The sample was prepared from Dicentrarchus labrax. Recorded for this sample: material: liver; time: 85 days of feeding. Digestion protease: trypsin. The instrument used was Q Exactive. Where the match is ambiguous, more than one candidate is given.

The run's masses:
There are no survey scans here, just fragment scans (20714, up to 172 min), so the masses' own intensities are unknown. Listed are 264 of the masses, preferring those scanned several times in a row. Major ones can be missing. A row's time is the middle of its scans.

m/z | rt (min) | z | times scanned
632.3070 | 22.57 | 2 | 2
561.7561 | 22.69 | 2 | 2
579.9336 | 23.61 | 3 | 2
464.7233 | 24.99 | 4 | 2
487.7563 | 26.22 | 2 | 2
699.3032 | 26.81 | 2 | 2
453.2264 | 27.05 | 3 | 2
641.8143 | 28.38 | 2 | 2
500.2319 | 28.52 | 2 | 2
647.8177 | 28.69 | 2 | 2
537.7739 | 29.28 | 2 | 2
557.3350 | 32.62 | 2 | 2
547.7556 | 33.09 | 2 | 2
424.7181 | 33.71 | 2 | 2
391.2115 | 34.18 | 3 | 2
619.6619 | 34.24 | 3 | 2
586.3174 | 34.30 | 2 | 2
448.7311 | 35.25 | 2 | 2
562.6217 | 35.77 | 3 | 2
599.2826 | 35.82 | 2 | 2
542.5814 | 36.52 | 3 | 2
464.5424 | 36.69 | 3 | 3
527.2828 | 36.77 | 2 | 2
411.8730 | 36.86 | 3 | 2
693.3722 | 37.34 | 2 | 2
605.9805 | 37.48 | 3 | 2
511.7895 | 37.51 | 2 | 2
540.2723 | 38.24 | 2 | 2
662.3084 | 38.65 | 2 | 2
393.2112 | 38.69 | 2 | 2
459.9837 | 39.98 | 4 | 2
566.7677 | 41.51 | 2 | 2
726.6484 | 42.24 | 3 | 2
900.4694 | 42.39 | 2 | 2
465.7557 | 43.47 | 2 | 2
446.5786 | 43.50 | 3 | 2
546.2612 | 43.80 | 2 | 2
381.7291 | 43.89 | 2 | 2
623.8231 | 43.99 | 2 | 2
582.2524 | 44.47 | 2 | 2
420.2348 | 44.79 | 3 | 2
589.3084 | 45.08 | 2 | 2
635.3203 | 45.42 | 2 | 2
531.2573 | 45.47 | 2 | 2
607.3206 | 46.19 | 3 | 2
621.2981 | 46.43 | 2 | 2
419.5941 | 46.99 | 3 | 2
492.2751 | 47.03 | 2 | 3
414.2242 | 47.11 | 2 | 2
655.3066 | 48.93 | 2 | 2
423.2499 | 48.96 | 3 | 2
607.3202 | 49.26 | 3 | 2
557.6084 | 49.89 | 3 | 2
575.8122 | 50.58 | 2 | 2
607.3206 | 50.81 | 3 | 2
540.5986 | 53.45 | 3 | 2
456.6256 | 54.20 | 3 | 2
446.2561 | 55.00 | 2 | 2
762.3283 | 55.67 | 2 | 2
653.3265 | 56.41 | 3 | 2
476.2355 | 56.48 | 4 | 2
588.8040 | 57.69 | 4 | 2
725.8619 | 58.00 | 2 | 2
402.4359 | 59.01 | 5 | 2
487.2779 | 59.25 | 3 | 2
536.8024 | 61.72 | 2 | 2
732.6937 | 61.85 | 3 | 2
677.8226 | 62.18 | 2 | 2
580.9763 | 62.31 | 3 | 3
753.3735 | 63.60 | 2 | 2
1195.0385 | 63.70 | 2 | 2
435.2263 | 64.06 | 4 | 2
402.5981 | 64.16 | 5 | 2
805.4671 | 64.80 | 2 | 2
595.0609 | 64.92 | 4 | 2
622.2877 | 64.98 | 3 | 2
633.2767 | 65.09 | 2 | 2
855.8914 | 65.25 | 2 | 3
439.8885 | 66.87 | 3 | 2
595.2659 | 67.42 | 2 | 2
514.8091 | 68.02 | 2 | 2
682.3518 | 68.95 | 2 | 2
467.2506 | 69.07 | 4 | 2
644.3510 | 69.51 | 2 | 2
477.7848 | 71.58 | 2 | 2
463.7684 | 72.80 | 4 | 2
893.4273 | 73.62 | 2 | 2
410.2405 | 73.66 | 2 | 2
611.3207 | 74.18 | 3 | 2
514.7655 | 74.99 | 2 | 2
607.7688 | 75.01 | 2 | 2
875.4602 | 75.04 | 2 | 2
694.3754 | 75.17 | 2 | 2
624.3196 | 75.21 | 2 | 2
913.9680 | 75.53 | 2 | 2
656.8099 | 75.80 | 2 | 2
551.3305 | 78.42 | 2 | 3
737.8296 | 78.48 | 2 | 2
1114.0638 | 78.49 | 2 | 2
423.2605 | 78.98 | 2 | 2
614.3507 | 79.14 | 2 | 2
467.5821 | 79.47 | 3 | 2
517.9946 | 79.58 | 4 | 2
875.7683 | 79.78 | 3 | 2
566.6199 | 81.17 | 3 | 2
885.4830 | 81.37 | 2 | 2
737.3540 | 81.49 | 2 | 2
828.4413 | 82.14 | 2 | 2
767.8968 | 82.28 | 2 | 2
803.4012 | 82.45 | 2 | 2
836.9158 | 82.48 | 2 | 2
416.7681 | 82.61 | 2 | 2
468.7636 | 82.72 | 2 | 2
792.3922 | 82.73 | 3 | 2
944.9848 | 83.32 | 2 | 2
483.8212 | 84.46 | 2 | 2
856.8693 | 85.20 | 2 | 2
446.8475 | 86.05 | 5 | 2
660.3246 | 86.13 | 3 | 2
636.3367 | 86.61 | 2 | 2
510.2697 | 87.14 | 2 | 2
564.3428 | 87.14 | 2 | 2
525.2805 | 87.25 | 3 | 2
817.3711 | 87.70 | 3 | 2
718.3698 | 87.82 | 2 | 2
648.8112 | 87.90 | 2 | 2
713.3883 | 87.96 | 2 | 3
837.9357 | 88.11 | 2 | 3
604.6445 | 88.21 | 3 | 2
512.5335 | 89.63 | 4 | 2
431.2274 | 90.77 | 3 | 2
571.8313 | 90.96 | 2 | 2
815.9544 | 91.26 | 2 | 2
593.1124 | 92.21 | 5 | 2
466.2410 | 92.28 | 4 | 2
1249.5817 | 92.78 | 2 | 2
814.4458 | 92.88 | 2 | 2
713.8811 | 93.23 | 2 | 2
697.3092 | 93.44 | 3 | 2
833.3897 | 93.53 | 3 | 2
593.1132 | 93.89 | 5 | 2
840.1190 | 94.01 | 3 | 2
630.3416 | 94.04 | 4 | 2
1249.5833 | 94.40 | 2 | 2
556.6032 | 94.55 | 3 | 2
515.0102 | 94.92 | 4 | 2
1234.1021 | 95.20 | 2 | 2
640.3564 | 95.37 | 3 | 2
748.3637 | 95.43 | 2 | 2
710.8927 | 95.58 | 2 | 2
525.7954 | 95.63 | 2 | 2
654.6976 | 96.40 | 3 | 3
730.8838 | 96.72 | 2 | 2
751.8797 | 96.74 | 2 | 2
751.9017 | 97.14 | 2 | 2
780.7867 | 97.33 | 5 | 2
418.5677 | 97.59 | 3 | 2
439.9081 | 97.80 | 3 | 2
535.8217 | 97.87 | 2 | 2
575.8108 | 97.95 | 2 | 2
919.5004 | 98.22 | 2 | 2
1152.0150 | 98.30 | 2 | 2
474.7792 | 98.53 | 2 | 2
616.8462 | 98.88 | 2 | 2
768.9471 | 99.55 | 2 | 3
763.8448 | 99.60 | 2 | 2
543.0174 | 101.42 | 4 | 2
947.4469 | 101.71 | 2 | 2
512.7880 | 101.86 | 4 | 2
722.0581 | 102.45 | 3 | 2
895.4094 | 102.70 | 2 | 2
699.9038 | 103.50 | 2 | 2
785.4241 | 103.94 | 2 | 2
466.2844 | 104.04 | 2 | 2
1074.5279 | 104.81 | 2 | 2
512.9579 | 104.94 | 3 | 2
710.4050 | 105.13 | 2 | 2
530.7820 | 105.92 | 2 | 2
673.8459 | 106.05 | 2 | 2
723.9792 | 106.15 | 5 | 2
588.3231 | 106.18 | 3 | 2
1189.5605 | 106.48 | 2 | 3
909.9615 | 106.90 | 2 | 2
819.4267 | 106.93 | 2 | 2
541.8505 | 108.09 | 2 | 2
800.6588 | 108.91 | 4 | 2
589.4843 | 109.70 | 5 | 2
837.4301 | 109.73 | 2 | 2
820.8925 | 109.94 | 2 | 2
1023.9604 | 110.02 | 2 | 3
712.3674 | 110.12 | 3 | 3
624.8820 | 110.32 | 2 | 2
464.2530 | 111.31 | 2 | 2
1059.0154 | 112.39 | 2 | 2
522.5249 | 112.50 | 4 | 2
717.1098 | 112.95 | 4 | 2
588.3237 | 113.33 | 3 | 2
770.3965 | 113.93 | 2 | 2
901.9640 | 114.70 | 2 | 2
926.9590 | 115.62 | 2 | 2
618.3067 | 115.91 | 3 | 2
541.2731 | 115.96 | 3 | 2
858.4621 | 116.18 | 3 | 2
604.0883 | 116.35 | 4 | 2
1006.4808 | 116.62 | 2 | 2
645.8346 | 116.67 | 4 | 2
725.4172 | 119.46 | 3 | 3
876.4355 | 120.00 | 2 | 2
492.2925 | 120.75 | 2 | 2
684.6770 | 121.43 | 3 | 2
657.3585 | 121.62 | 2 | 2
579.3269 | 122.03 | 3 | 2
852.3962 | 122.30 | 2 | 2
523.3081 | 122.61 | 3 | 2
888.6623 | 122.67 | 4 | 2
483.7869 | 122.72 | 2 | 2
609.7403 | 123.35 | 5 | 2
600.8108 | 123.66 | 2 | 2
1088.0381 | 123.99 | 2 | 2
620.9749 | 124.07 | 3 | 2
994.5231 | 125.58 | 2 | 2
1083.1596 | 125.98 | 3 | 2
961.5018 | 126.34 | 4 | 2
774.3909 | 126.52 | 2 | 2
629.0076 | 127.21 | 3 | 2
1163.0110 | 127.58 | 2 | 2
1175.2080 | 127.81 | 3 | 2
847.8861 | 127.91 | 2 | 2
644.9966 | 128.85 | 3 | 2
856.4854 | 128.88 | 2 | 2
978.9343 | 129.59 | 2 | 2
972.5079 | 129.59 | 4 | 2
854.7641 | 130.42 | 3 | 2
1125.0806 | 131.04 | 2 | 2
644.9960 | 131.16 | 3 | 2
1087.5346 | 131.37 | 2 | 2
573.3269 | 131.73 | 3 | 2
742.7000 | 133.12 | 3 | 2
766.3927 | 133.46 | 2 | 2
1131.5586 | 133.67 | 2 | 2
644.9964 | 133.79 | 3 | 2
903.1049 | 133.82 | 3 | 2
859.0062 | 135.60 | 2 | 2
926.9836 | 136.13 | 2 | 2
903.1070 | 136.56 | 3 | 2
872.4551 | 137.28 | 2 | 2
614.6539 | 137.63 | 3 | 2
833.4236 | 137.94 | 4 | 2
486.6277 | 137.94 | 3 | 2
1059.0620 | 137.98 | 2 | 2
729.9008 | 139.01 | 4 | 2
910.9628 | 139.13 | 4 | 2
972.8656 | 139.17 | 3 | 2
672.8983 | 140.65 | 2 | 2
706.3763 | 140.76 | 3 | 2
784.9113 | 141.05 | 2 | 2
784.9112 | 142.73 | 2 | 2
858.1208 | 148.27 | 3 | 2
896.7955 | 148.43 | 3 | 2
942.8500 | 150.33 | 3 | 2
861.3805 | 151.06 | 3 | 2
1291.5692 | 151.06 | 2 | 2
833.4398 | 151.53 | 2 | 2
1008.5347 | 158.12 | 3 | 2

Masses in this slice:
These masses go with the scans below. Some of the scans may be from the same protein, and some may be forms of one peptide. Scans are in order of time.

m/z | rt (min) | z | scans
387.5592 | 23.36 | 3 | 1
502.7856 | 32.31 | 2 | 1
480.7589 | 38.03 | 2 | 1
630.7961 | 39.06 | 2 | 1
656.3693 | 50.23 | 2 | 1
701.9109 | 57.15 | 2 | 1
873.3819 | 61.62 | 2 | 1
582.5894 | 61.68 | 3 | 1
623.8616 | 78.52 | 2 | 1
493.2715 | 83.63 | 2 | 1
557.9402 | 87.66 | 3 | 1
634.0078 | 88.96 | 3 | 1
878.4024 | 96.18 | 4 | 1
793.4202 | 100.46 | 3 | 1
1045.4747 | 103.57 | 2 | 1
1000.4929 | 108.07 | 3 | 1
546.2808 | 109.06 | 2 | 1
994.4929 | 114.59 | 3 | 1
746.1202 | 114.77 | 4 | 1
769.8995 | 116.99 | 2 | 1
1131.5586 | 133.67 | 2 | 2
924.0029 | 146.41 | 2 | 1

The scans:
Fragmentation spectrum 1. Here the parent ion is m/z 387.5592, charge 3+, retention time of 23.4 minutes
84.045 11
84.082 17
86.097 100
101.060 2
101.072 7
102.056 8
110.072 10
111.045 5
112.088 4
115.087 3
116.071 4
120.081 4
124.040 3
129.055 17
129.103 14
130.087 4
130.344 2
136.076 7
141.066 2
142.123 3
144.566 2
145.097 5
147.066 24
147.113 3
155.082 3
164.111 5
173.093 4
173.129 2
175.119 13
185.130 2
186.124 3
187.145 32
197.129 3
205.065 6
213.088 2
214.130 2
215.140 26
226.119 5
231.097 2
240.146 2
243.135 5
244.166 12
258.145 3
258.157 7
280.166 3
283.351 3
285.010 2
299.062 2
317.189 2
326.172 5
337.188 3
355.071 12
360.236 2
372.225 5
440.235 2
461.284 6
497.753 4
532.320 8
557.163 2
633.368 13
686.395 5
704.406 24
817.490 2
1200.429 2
Peptide call: LETIATATGKR [very strong, 99%]
Assignments:
m/z 84.05: Imm-E-H2O
m/z 84.08: Imm-K-NH3
m/z 86.10: Imm-L/I
m/z 102.06: Imm-E
m/z 112.09: Imm-R-NH3
m/z 145.10: internal-AT-CO
m/z 155.08: internal-AT-H2O
m/z 173.09: internal-AT
m/z 175.12: y1
m/z 185.13: internal-IA
m/z 186.12: internal-GK
m/z 213.09: internal-ET-H2O
m/z 215.14: a2
m/z 231.10: internal-ET
m/z 243.14: b2
m/z 317.19: y6++
m/z 326.17: b3-H2O
m/z 360.24: y3
m/z 461.28: y4
m/z 532.32: y5
m/z 633.37: y6
m/z 686.40: y7-H2O
m/z 704.41: y7
m/z 817.49: y8

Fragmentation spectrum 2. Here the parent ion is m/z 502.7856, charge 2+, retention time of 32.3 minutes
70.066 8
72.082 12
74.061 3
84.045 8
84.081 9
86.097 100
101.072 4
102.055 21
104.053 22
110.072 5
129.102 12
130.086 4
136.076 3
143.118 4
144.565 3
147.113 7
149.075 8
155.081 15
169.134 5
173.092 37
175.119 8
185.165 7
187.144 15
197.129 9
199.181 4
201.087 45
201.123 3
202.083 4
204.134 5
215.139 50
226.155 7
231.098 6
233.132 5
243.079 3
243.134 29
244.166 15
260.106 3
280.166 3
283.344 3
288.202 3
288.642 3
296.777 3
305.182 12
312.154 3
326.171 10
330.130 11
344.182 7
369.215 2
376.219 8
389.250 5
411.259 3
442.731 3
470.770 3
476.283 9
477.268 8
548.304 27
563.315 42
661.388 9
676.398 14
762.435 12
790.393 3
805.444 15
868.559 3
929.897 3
Relative to scan 1, this peptide measures about 156.10 Da lighter. The peaks in common include that scan's b2. Shifted by that mass: that scan's y3 to 204.13 (y2 here), y4 to 305.18 (y3 here), y5 to 376.22 (y4 here), y6 to 477.27 (y5 here), y7 to 548.30 (y6 here).
Peptide call: LETIATATGK [very strong, 99%]
Assignments:
m/z 74.06: Imm-T
m/z 84.05: Imm-E-H2O
m/z 84.08: Imm-K-NH3
m/z 86.10: Imm-L/I
m/z 102.06: Imm-E
m/z 129.10: y1-H2O
m/z 130.09: y1-NH3
m/z 147.11: y1
m/z 204.13: y2
m/z 215.14: a2
m/z 243.13: b2
m/z 305.18: y3
m/z 326.17: b3-H2O
m/z 344.18: b3
m/z 376.22: y4
m/z 477.27: y5
m/z 548.30: y6
m/z 661.39: y7
m/z 762.44: y8

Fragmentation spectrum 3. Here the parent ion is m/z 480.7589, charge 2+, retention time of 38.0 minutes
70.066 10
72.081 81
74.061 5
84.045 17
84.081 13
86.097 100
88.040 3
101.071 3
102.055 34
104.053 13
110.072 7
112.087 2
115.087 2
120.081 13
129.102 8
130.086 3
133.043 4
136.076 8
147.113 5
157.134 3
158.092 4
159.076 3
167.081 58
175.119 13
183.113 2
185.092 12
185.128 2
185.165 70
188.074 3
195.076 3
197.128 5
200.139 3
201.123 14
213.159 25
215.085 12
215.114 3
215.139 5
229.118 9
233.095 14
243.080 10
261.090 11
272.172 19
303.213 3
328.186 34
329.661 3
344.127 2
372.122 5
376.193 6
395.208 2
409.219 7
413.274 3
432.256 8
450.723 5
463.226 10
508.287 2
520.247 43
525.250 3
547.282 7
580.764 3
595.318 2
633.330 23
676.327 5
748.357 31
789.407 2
Peptide call: VLDLGSGSGR [very strong, 99%]
Assignments:
m/z 72.08: Imm-V
m/z 86.10: Imm-L/I
m/z 88.04: Imm-D
m/z 112.09: Imm-R-NH3
m/z 158.09: y1-NH3
m/z 175.12: y1
m/z 185.17: a2
m/z 201.12: internal-LD-CO
m/z 213.16: b2
m/z 215.11: y2-NH3
m/z 229.12: internal-LD
m/z 328.19: b3
m/z 376.19: y4
m/z 463.23: y5
m/z 520.25: y6
m/z 633.33: y7
m/z 748.36: y8
Probably co-isolated: EMEMELEDERK, charge 3, m/z 480.21; its peaks: y1 147.11, b2 261.09, y2 303.21, y3 432.26, y4 547.28, y5 676.33, y6 789.41

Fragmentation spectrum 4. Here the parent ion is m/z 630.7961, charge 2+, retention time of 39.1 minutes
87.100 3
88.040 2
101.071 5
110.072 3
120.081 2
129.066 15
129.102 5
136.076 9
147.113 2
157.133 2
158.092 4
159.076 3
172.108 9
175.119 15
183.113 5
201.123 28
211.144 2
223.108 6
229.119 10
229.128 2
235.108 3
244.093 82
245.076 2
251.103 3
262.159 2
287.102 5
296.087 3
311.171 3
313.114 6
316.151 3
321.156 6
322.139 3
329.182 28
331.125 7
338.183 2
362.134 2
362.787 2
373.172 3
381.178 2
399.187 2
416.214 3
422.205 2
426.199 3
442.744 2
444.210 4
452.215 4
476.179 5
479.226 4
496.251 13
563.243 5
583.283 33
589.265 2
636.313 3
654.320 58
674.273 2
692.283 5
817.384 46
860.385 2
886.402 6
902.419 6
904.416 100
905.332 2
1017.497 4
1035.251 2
Peptide call: AGDISYASGTYR [very strong, 99%]
Assignments:
m/z 88.04: Imm-D
m/z 101.07: a2
m/z 129.07: b2
m/z 136.08: Imm-Y
m/z 158.09: y1-NH3
m/z 159.08: internal-AS
m/z 175.12: y1
m/z 183.11: internal-IS-H2O
m/z 201.12: internal-IS
m/z 223.11: internal-SY-CO
m/z 229.12: internal-DI
m/z 235.11: internal-YA
m/z 244.09: b3
m/z 251.10: internal-SY
m/z 316.15: internal-DIS
m/z 321.16: y2-NH3
m/z 322.14: internal-SYA
m/z 338.18: y2
m/z 373.17: internal-GDIS
m/z 416.21: a5
m/z 422.21: y3-NH3
m/z 426.20: b5-H2O
m/z 444.21: b5
m/z 479.23: y4-NH3
m/z 496.25: y4
m/z 583.28: y5
m/z 589.27: b6-H2O
m/z 636.31: y6-H2O
m/z 654.32: y6
m/z 817.38: y7
m/z 886.40: y8-H2O
m/z 904.42: y8
m/z 1017.50: y9

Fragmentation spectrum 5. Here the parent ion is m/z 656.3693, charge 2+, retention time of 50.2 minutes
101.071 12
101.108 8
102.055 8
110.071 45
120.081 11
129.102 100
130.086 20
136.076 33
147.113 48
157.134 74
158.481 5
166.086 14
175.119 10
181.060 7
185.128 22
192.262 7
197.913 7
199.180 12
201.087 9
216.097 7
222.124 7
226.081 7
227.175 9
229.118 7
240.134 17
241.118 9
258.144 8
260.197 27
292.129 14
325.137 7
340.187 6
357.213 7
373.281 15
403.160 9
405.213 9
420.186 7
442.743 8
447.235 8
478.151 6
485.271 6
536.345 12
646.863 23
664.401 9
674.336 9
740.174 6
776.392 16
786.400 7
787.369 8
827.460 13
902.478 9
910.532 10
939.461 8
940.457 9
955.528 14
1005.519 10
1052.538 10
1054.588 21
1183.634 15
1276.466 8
Peptide call: KEVQYQYLLK [very strong, 99%]
Assignments:
m/z 101.07: Imm-Q
m/z 101.11: a1
m/z 102.06: Imm-E
m/z 129.10: y1-H2O
m/z 130.09: y1-NH3
m/z 136.08: Imm-Y
m/z 147.11: y1
m/z 240.13: b2-H2O
m/z 241.12: b2-NH3
m/z 258.14: b2
m/z 260.20: y2
m/z 340.19: b3-NH3
m/z 357.21: b3
m/z 373.28: y3
m/z 405.21: internal-QYL
m/z 420.19: internal-QYQ
m/z 485.27: b4
m/z 536.35: y4
m/z 664.40: y5
m/z 776.39: b6
m/z 827.46: y6
m/z 939.46: b7
m/z 955.53: y7
m/z 1052.54: b8
m/z 1054.59: y8
m/z 1183.63: y9

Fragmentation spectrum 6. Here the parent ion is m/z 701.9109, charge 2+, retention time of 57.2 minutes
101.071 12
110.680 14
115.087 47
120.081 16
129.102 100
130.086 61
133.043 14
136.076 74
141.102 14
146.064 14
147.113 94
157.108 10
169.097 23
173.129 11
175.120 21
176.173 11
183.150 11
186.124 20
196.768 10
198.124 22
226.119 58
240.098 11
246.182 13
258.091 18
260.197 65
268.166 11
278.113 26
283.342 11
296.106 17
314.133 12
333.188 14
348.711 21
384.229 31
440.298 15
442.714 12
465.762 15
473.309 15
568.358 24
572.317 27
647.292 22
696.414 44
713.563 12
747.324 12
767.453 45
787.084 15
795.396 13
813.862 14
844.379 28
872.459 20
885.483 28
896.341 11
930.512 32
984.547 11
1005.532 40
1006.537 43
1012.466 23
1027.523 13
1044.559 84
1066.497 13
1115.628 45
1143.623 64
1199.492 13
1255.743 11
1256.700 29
Peptide call: RAVLQQAYNVLK [very strong, 99%]
Assignments:
m/z 101.07: Imm-Q
m/z 129.10: y1-H2O
m/z 130.09: y1-NH3
m/z 136.08: Imm-Y
m/z 147.11: y1
m/z 260.20: y2
m/z 278.11: internal-YN
m/z 348.71: b6++
m/z 384.23: b7++
m/z 440.30: b4
m/z 465.76: b8++
m/z 473.31: y4
m/z 568.36: b5
m/z 572.32: b10++
m/z 696.41: b6
m/z 767.45: b7
m/z 930.51: b8
m/z 1027.52: b9-NH3
m/z 1044.56: b9
m/z 1115.63: a10
m/z 1143.62: b10
m/z 1256.70: b11

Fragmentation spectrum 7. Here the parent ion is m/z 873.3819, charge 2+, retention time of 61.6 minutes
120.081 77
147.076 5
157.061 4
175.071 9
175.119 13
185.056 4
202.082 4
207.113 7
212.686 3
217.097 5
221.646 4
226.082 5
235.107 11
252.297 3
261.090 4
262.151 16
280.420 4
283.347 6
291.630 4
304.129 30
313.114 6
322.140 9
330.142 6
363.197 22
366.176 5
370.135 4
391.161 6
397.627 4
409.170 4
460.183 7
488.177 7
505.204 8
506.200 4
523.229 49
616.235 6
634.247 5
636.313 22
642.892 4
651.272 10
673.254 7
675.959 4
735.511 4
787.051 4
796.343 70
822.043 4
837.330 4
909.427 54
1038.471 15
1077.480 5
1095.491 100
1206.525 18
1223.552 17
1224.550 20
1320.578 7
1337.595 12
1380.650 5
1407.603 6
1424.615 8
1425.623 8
Peptide call: SSFSNQGEIC[Carbamidomethyl]LC[Carbamidomethyl]TSR [very strong, 99%]
Assignments:
m/z 120.08: Imm-F
m/z 147.08: a2
m/z 157.06: b2-H2O
m/z 175.07: b2
m/z 175.12: y1
m/z 202.08: internal-SN
m/z 207.11: internal-SF-CO
m/z 217.10: internal-SF-H2O
m/z 235.11: internal-SF
m/z 262.15: y2
m/z 304.13: b3-H2O
m/z 322.14: b3
m/z 330.14: internal-SNQ
m/z 363.20: y3
m/z 391.16: b4-H2O
m/z 409.17: b4
m/z 460.18: internal-GEIC[Carbamidomethyl]
m/z 505.20: b5-H2O
m/z 506.20: y4-NH3
m/z 523.23: y4
m/z 634.25: b6-NH3
m/z 636.31: y5
m/z 651.27: b6
m/z 796.34: y6
m/z 837.33: b8
m/z 909.43: y7
m/z 1038.47: y8
m/z 1077.48: y9-H2O
m/z 1095.49: y9
m/z 1320.58: y11-NH3
m/z 1337.60: y11
m/z 1407.60: y12-NH3
m/z 1424.62: y12
m/z 1425.62: y12 isotope

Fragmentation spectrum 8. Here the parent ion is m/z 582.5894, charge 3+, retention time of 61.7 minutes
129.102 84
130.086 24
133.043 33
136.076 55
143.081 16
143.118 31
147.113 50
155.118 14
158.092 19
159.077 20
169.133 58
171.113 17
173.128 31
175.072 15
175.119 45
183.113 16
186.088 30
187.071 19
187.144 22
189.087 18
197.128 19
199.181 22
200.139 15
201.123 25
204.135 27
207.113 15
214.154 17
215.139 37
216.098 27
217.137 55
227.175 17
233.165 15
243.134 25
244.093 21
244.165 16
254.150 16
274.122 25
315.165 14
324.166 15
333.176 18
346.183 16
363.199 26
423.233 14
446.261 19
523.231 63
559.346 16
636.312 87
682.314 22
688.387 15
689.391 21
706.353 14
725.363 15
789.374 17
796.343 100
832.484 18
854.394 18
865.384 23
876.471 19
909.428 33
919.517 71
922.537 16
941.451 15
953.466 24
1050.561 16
Same neutral mass as scan 7, at another charge and at about the same time. The peaks in common include scan 7's b2, y1, y3, y4, y5, y6 and y7.
Peptide call: SSFSNQGEIC[Carbamidomethyl]LC[Carbamidomethyl]TSR [very strong, 99%]
Assignments:
m/z 133.04: Imm-C(cam)
m/z 158.09: y1-NH3
m/z 175.07: b2
m/z 175.12: y1
m/z 363.20: y3
m/z 523.23: y4
m/z 636.31: y5
m/z 796.34: y6
m/z 909.43: y7

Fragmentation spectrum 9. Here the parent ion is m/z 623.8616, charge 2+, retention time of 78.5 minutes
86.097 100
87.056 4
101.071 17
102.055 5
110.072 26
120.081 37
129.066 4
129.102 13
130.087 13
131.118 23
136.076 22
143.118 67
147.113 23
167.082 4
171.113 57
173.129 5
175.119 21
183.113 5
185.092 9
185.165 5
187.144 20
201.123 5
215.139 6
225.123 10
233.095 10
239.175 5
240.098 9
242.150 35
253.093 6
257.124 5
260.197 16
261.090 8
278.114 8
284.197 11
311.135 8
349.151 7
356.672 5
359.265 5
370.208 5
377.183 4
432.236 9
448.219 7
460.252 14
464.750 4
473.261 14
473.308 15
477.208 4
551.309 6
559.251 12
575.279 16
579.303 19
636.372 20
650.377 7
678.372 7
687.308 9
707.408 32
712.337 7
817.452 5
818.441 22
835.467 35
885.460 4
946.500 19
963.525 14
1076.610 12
Relative to scan 6, this peptide measures about 156.10 Da lighter. Shared peaks include scan 6's y1, y2 and y4. Shifted by that mass: scan 6's b4 to 284.20 (b3 here).
Peptide call: AVLQQAYNVLK [very strong, 99%]
Assignments:
m/z 86.10: Imm-L/I
m/z 87.06: Imm-N
m/z 101.07: Imm-Q
m/z 129.10: y1-H2O
m/z 130.09: y1-NH3
m/z 136.08: Imm-Y
m/z 143.12: a2
m/z 147.11: y1
m/z 171.11: b2
m/z 242.15: internal-LQ
m/z 257.12: internal-QQ
m/z 260.20: y2
m/z 278.11: internal-YN
m/z 284.20: b3
m/z 349.15: internal-AYN
m/z 359.27: y3
m/z 370.21: internal-LQQ
m/z 377.18: internal-YNV
m/z 448.22: internal-AYNV
m/z 473.31: y4
m/z 477.21: internal-QAYN
m/z 636.37: y5
m/z 707.41: y6
m/z 818.44: y7-NH3
m/z 835.47: y7
m/z 946.50: y8-NH3
m/z 963.53: y8
m/z 1076.61: y9

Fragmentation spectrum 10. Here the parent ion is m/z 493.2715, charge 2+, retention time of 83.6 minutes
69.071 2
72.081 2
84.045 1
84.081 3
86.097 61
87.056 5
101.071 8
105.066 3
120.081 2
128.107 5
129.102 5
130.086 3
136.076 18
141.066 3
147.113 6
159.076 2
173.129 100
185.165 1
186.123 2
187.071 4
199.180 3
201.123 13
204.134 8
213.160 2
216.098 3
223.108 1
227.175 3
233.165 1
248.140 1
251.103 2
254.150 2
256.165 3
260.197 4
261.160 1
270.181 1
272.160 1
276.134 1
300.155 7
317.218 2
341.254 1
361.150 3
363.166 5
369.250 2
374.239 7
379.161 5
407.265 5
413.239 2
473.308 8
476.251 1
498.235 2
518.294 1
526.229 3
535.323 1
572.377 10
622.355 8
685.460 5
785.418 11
Peptide call: SIYSQFLK [very strong, 99%]
Assignments:
m/z 84.05: Imm-Q-NH3
m/z 84.08: Imm-K-NH3
m/z 86.10: Imm-L/I
m/z 101.07: Imm-Q
m/z 120.08: Imm-F
m/z 129.10: y1-H2O
m/z 130.09: y1-NH3
m/z 136.08: Imm-Y
m/z 147.11: y1
m/z 173.13: a2
m/z 201.12: b2
m/z 216.10: internal-SQ
m/z 223.11: internal-YS-CO
m/z 233.17: internal-FL-CO
m/z 248.14: internal-QF-CO
m/z 251.10: internal-YS
m/z 260.20: y2
m/z 261.16: internal-FL
m/z 276.13: internal-QF
m/z 361.15: internal-YSQ-H2O
m/z 363.17: internal-SQF
m/z 379.16: internal-YSQ
m/z 407.27: y3
m/z 476.25: internal-SQFL
m/z 518.29: y4-NH3
m/z 526.23: internal-YSQF
m/z 535.32: y4
m/z 622.36: y5
m/z 785.42: y6
Probably co-isolated: ADILVVGIGK, charge 2, m/z 492.81; its peaks: b2 187.07, y2 204.13, b3 300.16, y3 317.22, y4 374.24, b4 413.24, y5 473.31, y6 572.38, y7 685.46

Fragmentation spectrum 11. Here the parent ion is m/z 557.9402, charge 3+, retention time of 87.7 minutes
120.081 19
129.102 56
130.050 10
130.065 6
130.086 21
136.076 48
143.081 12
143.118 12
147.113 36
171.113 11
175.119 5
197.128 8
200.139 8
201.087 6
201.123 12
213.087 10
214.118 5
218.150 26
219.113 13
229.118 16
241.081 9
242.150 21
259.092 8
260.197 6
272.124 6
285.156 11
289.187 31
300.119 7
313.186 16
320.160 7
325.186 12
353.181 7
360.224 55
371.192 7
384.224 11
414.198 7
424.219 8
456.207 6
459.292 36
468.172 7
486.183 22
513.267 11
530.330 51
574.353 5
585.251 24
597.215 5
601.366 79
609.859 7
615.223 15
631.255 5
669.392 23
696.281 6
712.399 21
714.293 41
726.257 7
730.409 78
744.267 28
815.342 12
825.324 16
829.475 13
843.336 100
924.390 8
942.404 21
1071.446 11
Peptide call: VPDSGEEEVEAAVAAAK [strong, 95%]
Assignments:
m/z 129.10: y1-H2O
m/z 130.09: y1-NH3
m/z 143.08: internal-AA
m/z 143.12: internal-AV-CO
m/z 147.11: y1
m/z 171.11: internal-AV
m/z 197.13: b2
m/z 200.14: y2-H2O
m/z 201.09: internal-EA
m/z 201.12: y2-NH3
m/z 213.09: internal-PD
m/z 214.12: internal-AAA
m/z 218.15: y2
m/z 229.12: internal-EV
m/z 241.08: internal-EE-H2O
m/z 242.15: internal-AAV
m/z 259.09: internal-EE
m/z 272.12: internal-EAA
m/z 289.19: y3
m/z 300.12: internal-PDS
m/z 313.19: internal-AAVA
m/z 360.22: y4
m/z 371.19: internal-VEAA
m/z 456.21: b5
m/z 459.29: y5
m/z 486.18: internal-PDSGE
m/z 530.33: y6
m/z 585.25: b6
m/z 601.37: y7
m/z 615.22: internal-PDSGEE
m/z 696.28: b7-H2O
m/z 712.40: y8-H2O
m/z 714.29: b7
m/z 730.41: y8
m/z 815.34: a8
m/z 825.32: b8-H2O
m/z 829.48: y9
m/z 843.34: b8
m/z 924.39: b9-H2O
m/z 942.40: b9
m/z 1071.45: b10

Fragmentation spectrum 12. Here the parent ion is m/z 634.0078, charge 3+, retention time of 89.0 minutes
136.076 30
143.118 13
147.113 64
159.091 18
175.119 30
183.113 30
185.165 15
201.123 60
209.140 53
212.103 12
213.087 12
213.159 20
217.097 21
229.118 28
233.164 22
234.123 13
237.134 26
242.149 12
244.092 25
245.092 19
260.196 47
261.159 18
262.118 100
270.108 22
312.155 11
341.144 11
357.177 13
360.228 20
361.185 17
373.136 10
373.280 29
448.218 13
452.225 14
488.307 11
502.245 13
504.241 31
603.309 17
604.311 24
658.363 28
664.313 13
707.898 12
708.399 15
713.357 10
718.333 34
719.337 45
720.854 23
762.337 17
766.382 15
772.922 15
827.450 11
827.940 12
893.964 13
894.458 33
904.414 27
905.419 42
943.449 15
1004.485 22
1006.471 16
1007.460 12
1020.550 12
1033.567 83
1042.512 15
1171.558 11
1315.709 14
Peptide call: LDQEVTEVDRNIDLLK [very strong, 99%]
Assignments:
m/z 147.11: y1
m/z 201.12: a2
m/z 229.12: b2
m/z 260.20: y2
m/z 357.18: b3
m/z 373.14: internal-DQE
m/z 373.28: y3
m/z 488.31: y4
m/z 658.36: y11++
m/z 707.90: y12++
m/z 708.40: y12++ isotope
m/z 827.45: y14-H2O++
m/z 827.94: y14-NH3++
m/z 893.96: y15++
m/z 1315.71: y11
Probably co-isolated: FNVWDVGGQDK, charge 2, m/z 632.80; its peaks: b2 262.12, b3 361.19, y5 504.24, y6 603.31, y7 718.33, y8 904.41

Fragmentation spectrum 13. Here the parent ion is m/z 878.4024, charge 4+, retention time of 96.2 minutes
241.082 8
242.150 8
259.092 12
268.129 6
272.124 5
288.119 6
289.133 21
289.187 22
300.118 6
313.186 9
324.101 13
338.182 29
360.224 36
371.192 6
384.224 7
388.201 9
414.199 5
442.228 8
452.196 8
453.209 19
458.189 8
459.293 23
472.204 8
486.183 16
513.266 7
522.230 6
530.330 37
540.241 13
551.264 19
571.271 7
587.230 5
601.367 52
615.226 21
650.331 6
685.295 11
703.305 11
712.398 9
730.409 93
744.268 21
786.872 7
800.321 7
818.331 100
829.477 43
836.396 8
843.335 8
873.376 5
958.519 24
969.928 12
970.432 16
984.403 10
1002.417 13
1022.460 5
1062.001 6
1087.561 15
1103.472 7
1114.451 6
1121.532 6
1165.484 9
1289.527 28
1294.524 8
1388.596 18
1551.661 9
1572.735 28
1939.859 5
Compared with scan 11, the neutral mass is about 1838.78 Da heavier. The peaks in common include scan 11's y3, y4, y5, y6, y7, y8 and y9.
Peptide call: SHIDSYDPSTGEVYC[Carbamidomethyl]KVPDSGEEEVEAAVAAAK [very strong, 99%]
Assignments:
m/z 241.08: internal-EE-H2O
m/z 242.15: internal-AAV
m/z 259.09: internal-EE
m/z 272.12: internal-EAA
m/z 288.12: internal-TGE
m/z 289.13: internal-C[Carbamidomethyl]K
m/z 289.19: y3
m/z 300.12: internal-DPS
m/z 313.19: internal-AAVA
m/z 324.10: internal-YC[Carbamidomethyl]
m/z 338.18: b3
m/z 360.22: y4
m/z 371.19: internal-VEAA
m/z 388.20: internal-C[Carbamidomethyl]KV
m/z 452.20: internal-YC[Carbamidomethyl]K
m/z 453.21: b4
m/z 459.29: y5
m/z 472.20: internal-PSTGE
m/z 486.18: internal-PDSGE
m/z 522.23: b5-H2O
m/z 530.33: y6
m/z 540.24: b5
m/z 551.26: internal-VYC[Carbamidomethyl]K
m/z 571.27: internal-PSTGEV
m/z 601.37: y7
m/z 615.23: internal-PDSGEE
m/z 685.30: b6-H2O
m/z 703.31: b6
m/z 712.40: y8-H2O
m/z 730.41: y8
m/z 786.87: y16++
m/z 800.32: b7-H2O
m/z 818.33: b7
m/z 829.48: y9
m/z 958.52: y10
m/z 969.93: b17++
m/z 970.43: b17++ isotope
m/z 984.40: b9-H2O
m/z 1002.42: b9
m/z 1062.00: y20++
m/z 1087.56: y11
m/z 1103.47: b10
m/z 1289.53: b12
m/z 1388.60: b13
m/z 1551.66: b14
m/z 1572.74: y16

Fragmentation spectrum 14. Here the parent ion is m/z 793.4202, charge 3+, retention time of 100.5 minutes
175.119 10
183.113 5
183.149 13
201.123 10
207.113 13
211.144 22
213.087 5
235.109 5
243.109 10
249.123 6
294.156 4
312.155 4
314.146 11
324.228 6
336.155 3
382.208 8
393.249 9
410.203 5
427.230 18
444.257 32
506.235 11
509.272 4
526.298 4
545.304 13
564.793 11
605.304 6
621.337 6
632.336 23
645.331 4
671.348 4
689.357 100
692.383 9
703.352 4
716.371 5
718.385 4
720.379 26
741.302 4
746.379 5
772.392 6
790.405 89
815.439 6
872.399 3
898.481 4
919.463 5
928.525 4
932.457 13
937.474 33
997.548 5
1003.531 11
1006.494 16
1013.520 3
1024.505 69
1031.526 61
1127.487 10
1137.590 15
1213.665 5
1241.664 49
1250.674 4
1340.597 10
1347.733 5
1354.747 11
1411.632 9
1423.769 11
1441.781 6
Peptide call: AGNALVGHPDVPLISFTGSTPTAR [very strong, 99%]
Assignments:
m/z 175.12: y1
m/z 183.11: internal-IS-H2O
m/z 183.15: internal-PL-CO
m/z 201.12: internal-IS
m/z 207.11: internal-SF-CO
m/z 211.14: internal-PL
m/z 213.09: internal-PD
m/z 235.11: internal-SF
m/z 243.11: b3
m/z 249.12: internal-FT
m/z 294.16: internal-VGH
m/z 312.16: internal-PDV
m/z 314.15: b4
m/z 324.23: internal-PLI
m/z 336.16: internal-SFT
m/z 410.20: b5-NH3
m/z 427.23: b5
m/z 444.26: y4
m/z 509.27: b6-NH3
m/z 526.30: b6
m/z 545.30: y5
m/z 564.79: b12++
m/z 621.34: b13++
m/z 632.34: y6
m/z 671.35: y7-H2O
m/z 689.36: y7
m/z 692.38: a8
m/z 703.35: b8-NH3
m/z 720.38: b8
m/z 772.39: y8-H2O
m/z 790.41: y8
m/z 919.46: y9-H2O
m/z 932.46: b10
m/z 937.47: y9
m/z 1003.53: a11
m/z 1006.49: y10-H2O
m/z 1013.52: b11-H2O
m/z 1024.51: y10
m/z 1031.53: b11
m/z 1137.59: y11
m/z 1213.67: a13
m/z 1241.66: b13
m/z 1250.67: y12
m/z 1347.73: y13
m/z 1354.75: b14
m/z 1423.77: b15-H2O
m/z 1441.78: b15

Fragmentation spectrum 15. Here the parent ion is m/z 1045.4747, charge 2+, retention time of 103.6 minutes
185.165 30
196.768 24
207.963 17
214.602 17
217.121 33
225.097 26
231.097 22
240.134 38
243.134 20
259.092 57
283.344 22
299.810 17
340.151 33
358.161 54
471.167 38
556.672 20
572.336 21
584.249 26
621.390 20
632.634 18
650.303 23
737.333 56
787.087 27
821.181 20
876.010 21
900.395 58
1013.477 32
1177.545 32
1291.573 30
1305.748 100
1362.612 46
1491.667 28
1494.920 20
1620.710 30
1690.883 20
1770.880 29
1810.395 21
Peptide call: EEVLEQADYLYSSAESEK [strong, 90%]
Assignments:
m/z 231.10: a2
m/z 259.09: b2
m/z 340.15: b3-H2O
m/z 358.16: b3
m/z 650.30: y6
m/z 737.33: y7
m/z 900.40: y8
m/z 1013.48: y9
m/z 1291.57: y11
m/z 1362.61: y12

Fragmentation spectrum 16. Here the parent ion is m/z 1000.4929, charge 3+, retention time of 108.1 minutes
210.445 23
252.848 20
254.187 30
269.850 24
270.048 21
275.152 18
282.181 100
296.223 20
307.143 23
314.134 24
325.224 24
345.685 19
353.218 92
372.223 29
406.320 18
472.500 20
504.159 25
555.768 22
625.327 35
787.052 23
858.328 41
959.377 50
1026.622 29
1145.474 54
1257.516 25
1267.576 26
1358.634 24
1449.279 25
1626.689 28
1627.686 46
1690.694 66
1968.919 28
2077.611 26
Peptide call: IAPAIATGNTVVAKPSEMTSVTSWM[Oxidation]MC[Carbamidomethyl]K via the M+2 peak [weak, 50%]; or IAPAIATGNTVVAKPSEMTSVTSWMM[Oxidation]C[Carbamidomethyl]K via the M+2 peak [weak, 40%]
Assignments (top candidate):
m/z 254.19: a3
m/z 282.18: b3
m/z 307.14: y2
m/z 314.13: internal-PSE
m/z 325.22: a4
m/z 353.22: b4
m/z 858.33: y6
m/z 959.38: y7
m/z 1145.47: y9
m/z 1358.63: y25++
m/z 1626.69: y14-CH4SO
m/z 1627.69: y14-CH4SO isotope
m/z 1690.69: y14

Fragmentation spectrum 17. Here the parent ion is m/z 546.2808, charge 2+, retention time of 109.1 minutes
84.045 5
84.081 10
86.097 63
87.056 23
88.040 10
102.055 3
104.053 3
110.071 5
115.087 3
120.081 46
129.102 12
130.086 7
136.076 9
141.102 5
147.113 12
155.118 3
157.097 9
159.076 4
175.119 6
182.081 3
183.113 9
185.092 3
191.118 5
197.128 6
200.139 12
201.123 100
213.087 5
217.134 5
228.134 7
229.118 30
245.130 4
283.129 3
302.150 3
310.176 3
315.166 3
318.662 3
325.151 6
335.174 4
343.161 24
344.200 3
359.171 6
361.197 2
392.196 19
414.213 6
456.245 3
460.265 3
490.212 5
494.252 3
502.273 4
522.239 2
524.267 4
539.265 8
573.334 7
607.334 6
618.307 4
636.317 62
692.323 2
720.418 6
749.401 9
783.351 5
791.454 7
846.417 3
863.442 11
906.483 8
Peptide call: DLNLPFGGMK [very strong, 99%]
Assignments:
m/z 84.08: Imm-K-NH3
m/z 86.10: Imm-L/I
m/z 87.06: Imm-N
m/z 88.04: a1
m/z 104.05: Imm-M
m/z 120.08: Imm-F
m/z 129.10: y1-H2O
m/z 130.09: y1-NH3
m/z 147.11: y1
m/z 200.14: internal-LN-CO
m/z 201.12: a2
m/z 217.13: internal-PF-CO
m/z 228.13: internal-LN
m/z 229.12: b2
m/z 245.13: internal-PF
m/z 302.15: internal-PFG
m/z 315.17: a3
m/z 318.66: y6++
m/z 325.15: b3-H2O
m/z 335.17: y3
m/z 343.16: b3
m/z 359.17: internal-PFGG
m/z 392.20: y4
m/z 456.25: b4
m/z 490.21: internal-PFGGM
m/z 522.24: y5-NH3
m/z 539.27: y5
m/z 636.32: y6
m/z 749.40: y7
m/z 846.42: y8-NH3
m/z 863.44: y8

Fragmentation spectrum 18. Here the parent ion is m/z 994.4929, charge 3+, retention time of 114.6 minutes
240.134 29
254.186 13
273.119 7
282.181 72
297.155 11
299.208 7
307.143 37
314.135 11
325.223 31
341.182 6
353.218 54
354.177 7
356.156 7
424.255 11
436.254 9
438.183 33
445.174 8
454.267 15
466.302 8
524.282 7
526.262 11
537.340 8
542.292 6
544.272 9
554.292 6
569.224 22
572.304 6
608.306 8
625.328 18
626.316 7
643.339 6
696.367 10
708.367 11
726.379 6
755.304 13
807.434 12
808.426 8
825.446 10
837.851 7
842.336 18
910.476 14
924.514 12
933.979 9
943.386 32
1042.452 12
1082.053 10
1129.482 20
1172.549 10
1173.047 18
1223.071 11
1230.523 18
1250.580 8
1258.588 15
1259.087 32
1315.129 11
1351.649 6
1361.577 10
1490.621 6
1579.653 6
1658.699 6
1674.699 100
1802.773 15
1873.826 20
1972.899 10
Peptide call: IAPAIATGNTVVAKPSEMTSVTSWMMC[Carbamidomethyl]K [very strong, 99%]
Assignments:
m/z 240.13: internal-APA
m/z 254.19: a3
m/z 273.12: internal-TGN
m/z 282.18: b3
m/z 299.21: internal-VAK
m/z 307.14: y2
m/z 314.14: internal-PSE
m/z 325.22: a4
m/z 353.22: b4
m/z 438.18: y3
m/z 445.17: internal-PSEM
m/z 454.27: internal-PAIAT
m/z 466.30: b5
m/z 537.34: b6
m/z 569.22: y4
m/z 755.30: y5
m/z 837.85: y14++
m/z 842.34: y6
m/z 943.39: y7
m/z 1042.45: y8
m/z 1129.48: y9
m/z 1172.55: y21++
m/z 1173.05: y21++ isotope
m/z 1223.07: y22++
m/z 1230.52: y10
m/z 1258.59: y23++
m/z 1259.09: y23++ isotope
m/z 1315.13: y24++
m/z 1361.58: y11
m/z 1490.62: y12
m/z 1674.70: y14
m/z 1873.83: y16
m/z 1972.90: y17

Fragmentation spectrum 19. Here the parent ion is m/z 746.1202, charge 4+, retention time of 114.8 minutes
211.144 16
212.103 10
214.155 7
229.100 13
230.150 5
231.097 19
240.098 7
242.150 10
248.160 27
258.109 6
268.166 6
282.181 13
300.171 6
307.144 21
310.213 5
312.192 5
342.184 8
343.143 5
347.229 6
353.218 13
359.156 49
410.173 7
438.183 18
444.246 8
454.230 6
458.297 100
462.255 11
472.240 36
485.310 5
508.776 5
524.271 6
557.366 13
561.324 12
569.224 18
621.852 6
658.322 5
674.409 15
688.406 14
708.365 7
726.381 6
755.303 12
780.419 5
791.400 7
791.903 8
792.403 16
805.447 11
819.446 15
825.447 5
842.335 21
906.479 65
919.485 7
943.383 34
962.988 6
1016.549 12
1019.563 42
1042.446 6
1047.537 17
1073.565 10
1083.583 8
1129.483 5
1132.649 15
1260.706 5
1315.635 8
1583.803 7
Same neutral mass as scan 18, in a different charge state and at about the same time. The peaks in common include that scan's y2, y3, y4, y5, y6, y7, y8 and y9.
Peptide call: IAPAIATGNTVVAKPSEMTSVTSWMMC[Carbamidomethyl]K [strong, 90%]
Assignments:
m/z 282.18: b3
m/z 307.14: y2
m/z 353.22: b4
m/z 438.18: y3
m/z 569.22: y4
m/z 755.30: y5
m/z 842.34: y6
m/z 943.38: y7
m/z 1042.45: y8
m/z 1129.48: y9

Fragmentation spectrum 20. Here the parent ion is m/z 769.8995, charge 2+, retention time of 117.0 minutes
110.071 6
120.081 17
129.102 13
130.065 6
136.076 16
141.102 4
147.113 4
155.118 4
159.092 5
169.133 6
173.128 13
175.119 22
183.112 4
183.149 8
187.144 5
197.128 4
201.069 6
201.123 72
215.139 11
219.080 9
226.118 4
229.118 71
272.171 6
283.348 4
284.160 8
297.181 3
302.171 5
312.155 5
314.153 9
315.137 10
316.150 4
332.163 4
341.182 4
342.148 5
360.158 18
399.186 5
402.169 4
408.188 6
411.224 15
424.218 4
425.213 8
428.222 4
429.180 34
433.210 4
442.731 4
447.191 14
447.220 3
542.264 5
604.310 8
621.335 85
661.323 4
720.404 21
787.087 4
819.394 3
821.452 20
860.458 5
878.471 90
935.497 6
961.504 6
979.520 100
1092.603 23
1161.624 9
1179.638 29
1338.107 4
Peptide call: DLMSLTGTVPVSYR [very strong, 99%]
Assignments:
m/z 136.08: Imm-Y
m/z 169.13: internal-VP-CO
m/z 175.12: y1
m/z 187.14: internal-LT-CO
m/z 197.13: internal-VP
m/z 201.07: internal-MS-H2O
m/z 201.12: a2
m/z 215.14: internal-LT
m/z 219.08: internal-MS
m/z 229.12: b2
m/z 284.16: internal-PVS
m/z 302.17: internal-SLT
m/z 332.16: a3
m/z 342.15: b3-H2O
m/z 360.16: b3
m/z 408.19: y3-NH3
m/z 425.21: y3
m/z 429.18: b4-H2O
m/z 433.21: internal-MSLT
m/z 447.19: b4
m/z 447.22: internal-PVSY
m/z 542.26: b5-H2O
m/z 604.31: y5-NH3
m/z 621.34: y5
m/z 661.32: b6
m/z 720.40: y6
m/z 819.39: b8
m/z 821.45: y7
m/z 860.46: y8-H2O
m/z 878.47: y8
m/z 961.50: y9-H2O
m/z 979.52: y9
m/z 1092.60: y10
m/z 1161.62: y11-H2O
m/z 1179.64: y11

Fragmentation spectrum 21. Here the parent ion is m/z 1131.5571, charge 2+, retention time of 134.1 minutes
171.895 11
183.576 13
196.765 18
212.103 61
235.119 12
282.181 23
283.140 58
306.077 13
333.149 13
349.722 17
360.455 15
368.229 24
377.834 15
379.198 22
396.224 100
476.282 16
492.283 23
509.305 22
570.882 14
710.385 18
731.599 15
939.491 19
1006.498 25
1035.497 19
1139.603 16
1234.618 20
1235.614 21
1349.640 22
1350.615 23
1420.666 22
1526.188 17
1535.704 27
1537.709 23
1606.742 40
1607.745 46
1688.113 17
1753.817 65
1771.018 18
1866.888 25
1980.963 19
Peptide call: NPALIFADADLDQC[Carbamidomethyl]IETTVR [very strong, 99%]
Assignments:
m/z 212.10: b2
m/z 282.18: internal-PAL
m/z 283.14: b3
m/z 368.23: a4
m/z 379.20: b4-NH3
m/z 396.22: b4
m/z 476.28: y4
m/z 492.28: b5-NH3
m/z 509.31: b5
m/z 710.39: b7-NH3
m/z 1006.50: y8
m/z 1234.62: y10
m/z 1235.61: y10 isotope
m/z 1349.64: y11
m/z 1420.67: y12
m/z 1535.70: y13
m/z 1606.74: y14
m/z 1607.75: y14 isotope
m/z 1753.82: y15
m/z 1866.89: y16

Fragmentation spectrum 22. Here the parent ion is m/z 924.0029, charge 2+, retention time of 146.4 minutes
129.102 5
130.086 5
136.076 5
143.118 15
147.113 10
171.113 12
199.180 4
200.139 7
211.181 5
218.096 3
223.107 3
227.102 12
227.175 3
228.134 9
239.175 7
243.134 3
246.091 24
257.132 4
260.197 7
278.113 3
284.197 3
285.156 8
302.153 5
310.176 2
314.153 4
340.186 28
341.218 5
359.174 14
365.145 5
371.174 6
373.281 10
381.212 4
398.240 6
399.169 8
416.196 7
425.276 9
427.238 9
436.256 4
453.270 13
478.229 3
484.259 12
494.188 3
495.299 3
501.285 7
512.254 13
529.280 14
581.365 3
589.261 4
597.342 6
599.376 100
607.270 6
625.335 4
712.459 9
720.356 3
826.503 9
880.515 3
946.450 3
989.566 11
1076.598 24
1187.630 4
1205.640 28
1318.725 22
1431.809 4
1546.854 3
Peptide call: GIMNLLESYNIPELIK [very strong, 99%]
Assignments:
m/z 129.10: y1-H2O
m/z 130.09: y1-NH3
m/z 136.08: Imm-Y
m/z 143.12: a2
m/z 147.11: y1
m/z 171.11: b2
m/z 199.18: internal-LL-CO
m/z 200.14: internal-NL-CO
m/z 218.10: internal-MN-CO
m/z 227.10: internal-PE
m/z 227.18: internal-LL
m/z 228.13: internal-NL
m/z 243.13: internal-LE
m/z 246.09: internal-MN
m/z 260.20: y2
m/z 278.11: internal-YN
m/z 302.15: b3
m/z 340.19: internal-IPE
m/z 341.22: internal-NLL
m/z 359.17: internal-IMN
m/z 365.15: internal-SYN
m/z 373.28: y3
m/z 399.17: b4-NH3
m/z 416.20: b4
m/z 453.27: internal-IPEL
m/z 478.23: internal-SYNI
m/z 494.19: internal-ESYN
m/z 501.29: a5
m/z 512.25: b5-NH3
m/z 529.28: b5
m/z 581.37: y5-H2O
m/z 599.38: y5
m/z 625.34: b6-NH3
m/z 712.46: y6
m/z 826.50: y7
m/z 989.57: y8
m/z 1076.60: y9
m/z 1187.63: y10-H2O
m/z 1205.64: y10
m/z 1318.73: y11
m/z 1431.81: y12

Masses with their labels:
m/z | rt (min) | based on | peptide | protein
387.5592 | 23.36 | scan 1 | LETIATATGKR | Delta(14)-sterol reductase TM7SF2 (A0A8C4I4B1)
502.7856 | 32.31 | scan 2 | LETIATATGK | Delta(14)-sterol reductase TM7SF2 (A0A8C4I4B1)
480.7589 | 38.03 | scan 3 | VLDLGSGSGR | Arsenite methyltransferase (A0A8C4E4D1)
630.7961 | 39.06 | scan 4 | AGDISYASGTYR | Arsenite methyltransferase (A0A8C4E4D1)
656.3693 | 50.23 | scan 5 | KEVQYQYLLK | lrpprc
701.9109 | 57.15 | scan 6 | RAVLQQAYNVLK | Arsenite methyltransferase (A0A8C4E4D1)
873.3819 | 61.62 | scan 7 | SSFSNQGEIC[Carbamidomethyl]LC[Carbamidomethyl]TSR | aldh8a1
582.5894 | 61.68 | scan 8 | SSFSNQGEIC[Carbamidomethyl]LC[Carbamidomethyl]TSR | aldh8a1
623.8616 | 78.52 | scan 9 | AVLQQAYNVLK | Arsenite methyltransferase (A0A8C4E4D1)
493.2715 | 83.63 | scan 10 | SIYSQFLK | aldh8a1
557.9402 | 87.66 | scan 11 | VPDSGEEEVEAAVAAAK | aldh8a1
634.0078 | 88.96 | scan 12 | LDQEVTEVDRNIDLLK | tsg101a
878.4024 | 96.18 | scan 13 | SHIDSYDPSTGEVYC[Carbamidomethyl]KVPDSGEEEVEAAVAAAK | aldh8a1
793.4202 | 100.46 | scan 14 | AGNALVGHPDVPLISFTGSTPTAR | aldh8a1
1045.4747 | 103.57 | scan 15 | EEVLEQADYLYSSAESEK | FAM82B
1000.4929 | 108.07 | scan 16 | IAPAIATGNTVVAKPSEMTSVTSWM[Oxidation]MC[Carbamidomethyl]K via the M+2 peak (site uncertain) | aldh8a1
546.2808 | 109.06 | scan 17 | DLNLPFGGMK | aldh8a1
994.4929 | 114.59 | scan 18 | IAPAIATGNTVVAKPSEMTSVTSWMMC[Carbamidomethyl]K | aldh8a1
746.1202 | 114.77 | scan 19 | IAPAIATGNTVVAKPSEMTSVTSWMMC[Carbamidomethyl]K | aldh8a1
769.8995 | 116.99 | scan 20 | DLMSLTGTVPVSYR | tsg101a
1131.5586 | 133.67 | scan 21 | NPALIFADADLDQC[Carbamidomethyl]IETTVR | aldh8a1
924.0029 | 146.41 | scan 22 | GIMNLLESYNIPELIK | lrpprc

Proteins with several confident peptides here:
- Scans 1 and 2: 2 peptides of Delta(14)-sterol reductase TM7SF2 (A0A8C4I4B1). These scans cover residues 319-329 of its 411 residues.
- Scans 3, 4, 6 and 9: 4 peptides of Arsenite methyltransferase (zgc:153372, A0A8C4E4D1). These scans cover residues 74-83, 165-176 and 247-258 of its 361 residues.
- Scans 5 and 22: 2 peptides of Leucine rich pentatricopeptide repeat containing (lrpprc, A0A8C4NXJ6). These scans cover residues 637-652 and 1320-1329 of its 1396 residues.
- Scans 7, 8, 10, 11, 13, 14, 16, 17, 18, 19 and 21: 8 peptides of 2-aminomuconic semialdehyde dehydrogenase (aldh8a1, A0A8C4E694). These scans cover residues 22-54, 164-191, 213-236, 257-291, 297-304 and 451-460 of its 486 residues.
- Scans 12 and 20: 2 peptides of Tumor susceptibility 101a (tsg101a, A0A8P4GN02). These scans cover residues 54-67 and 279-294 of its 392 residues.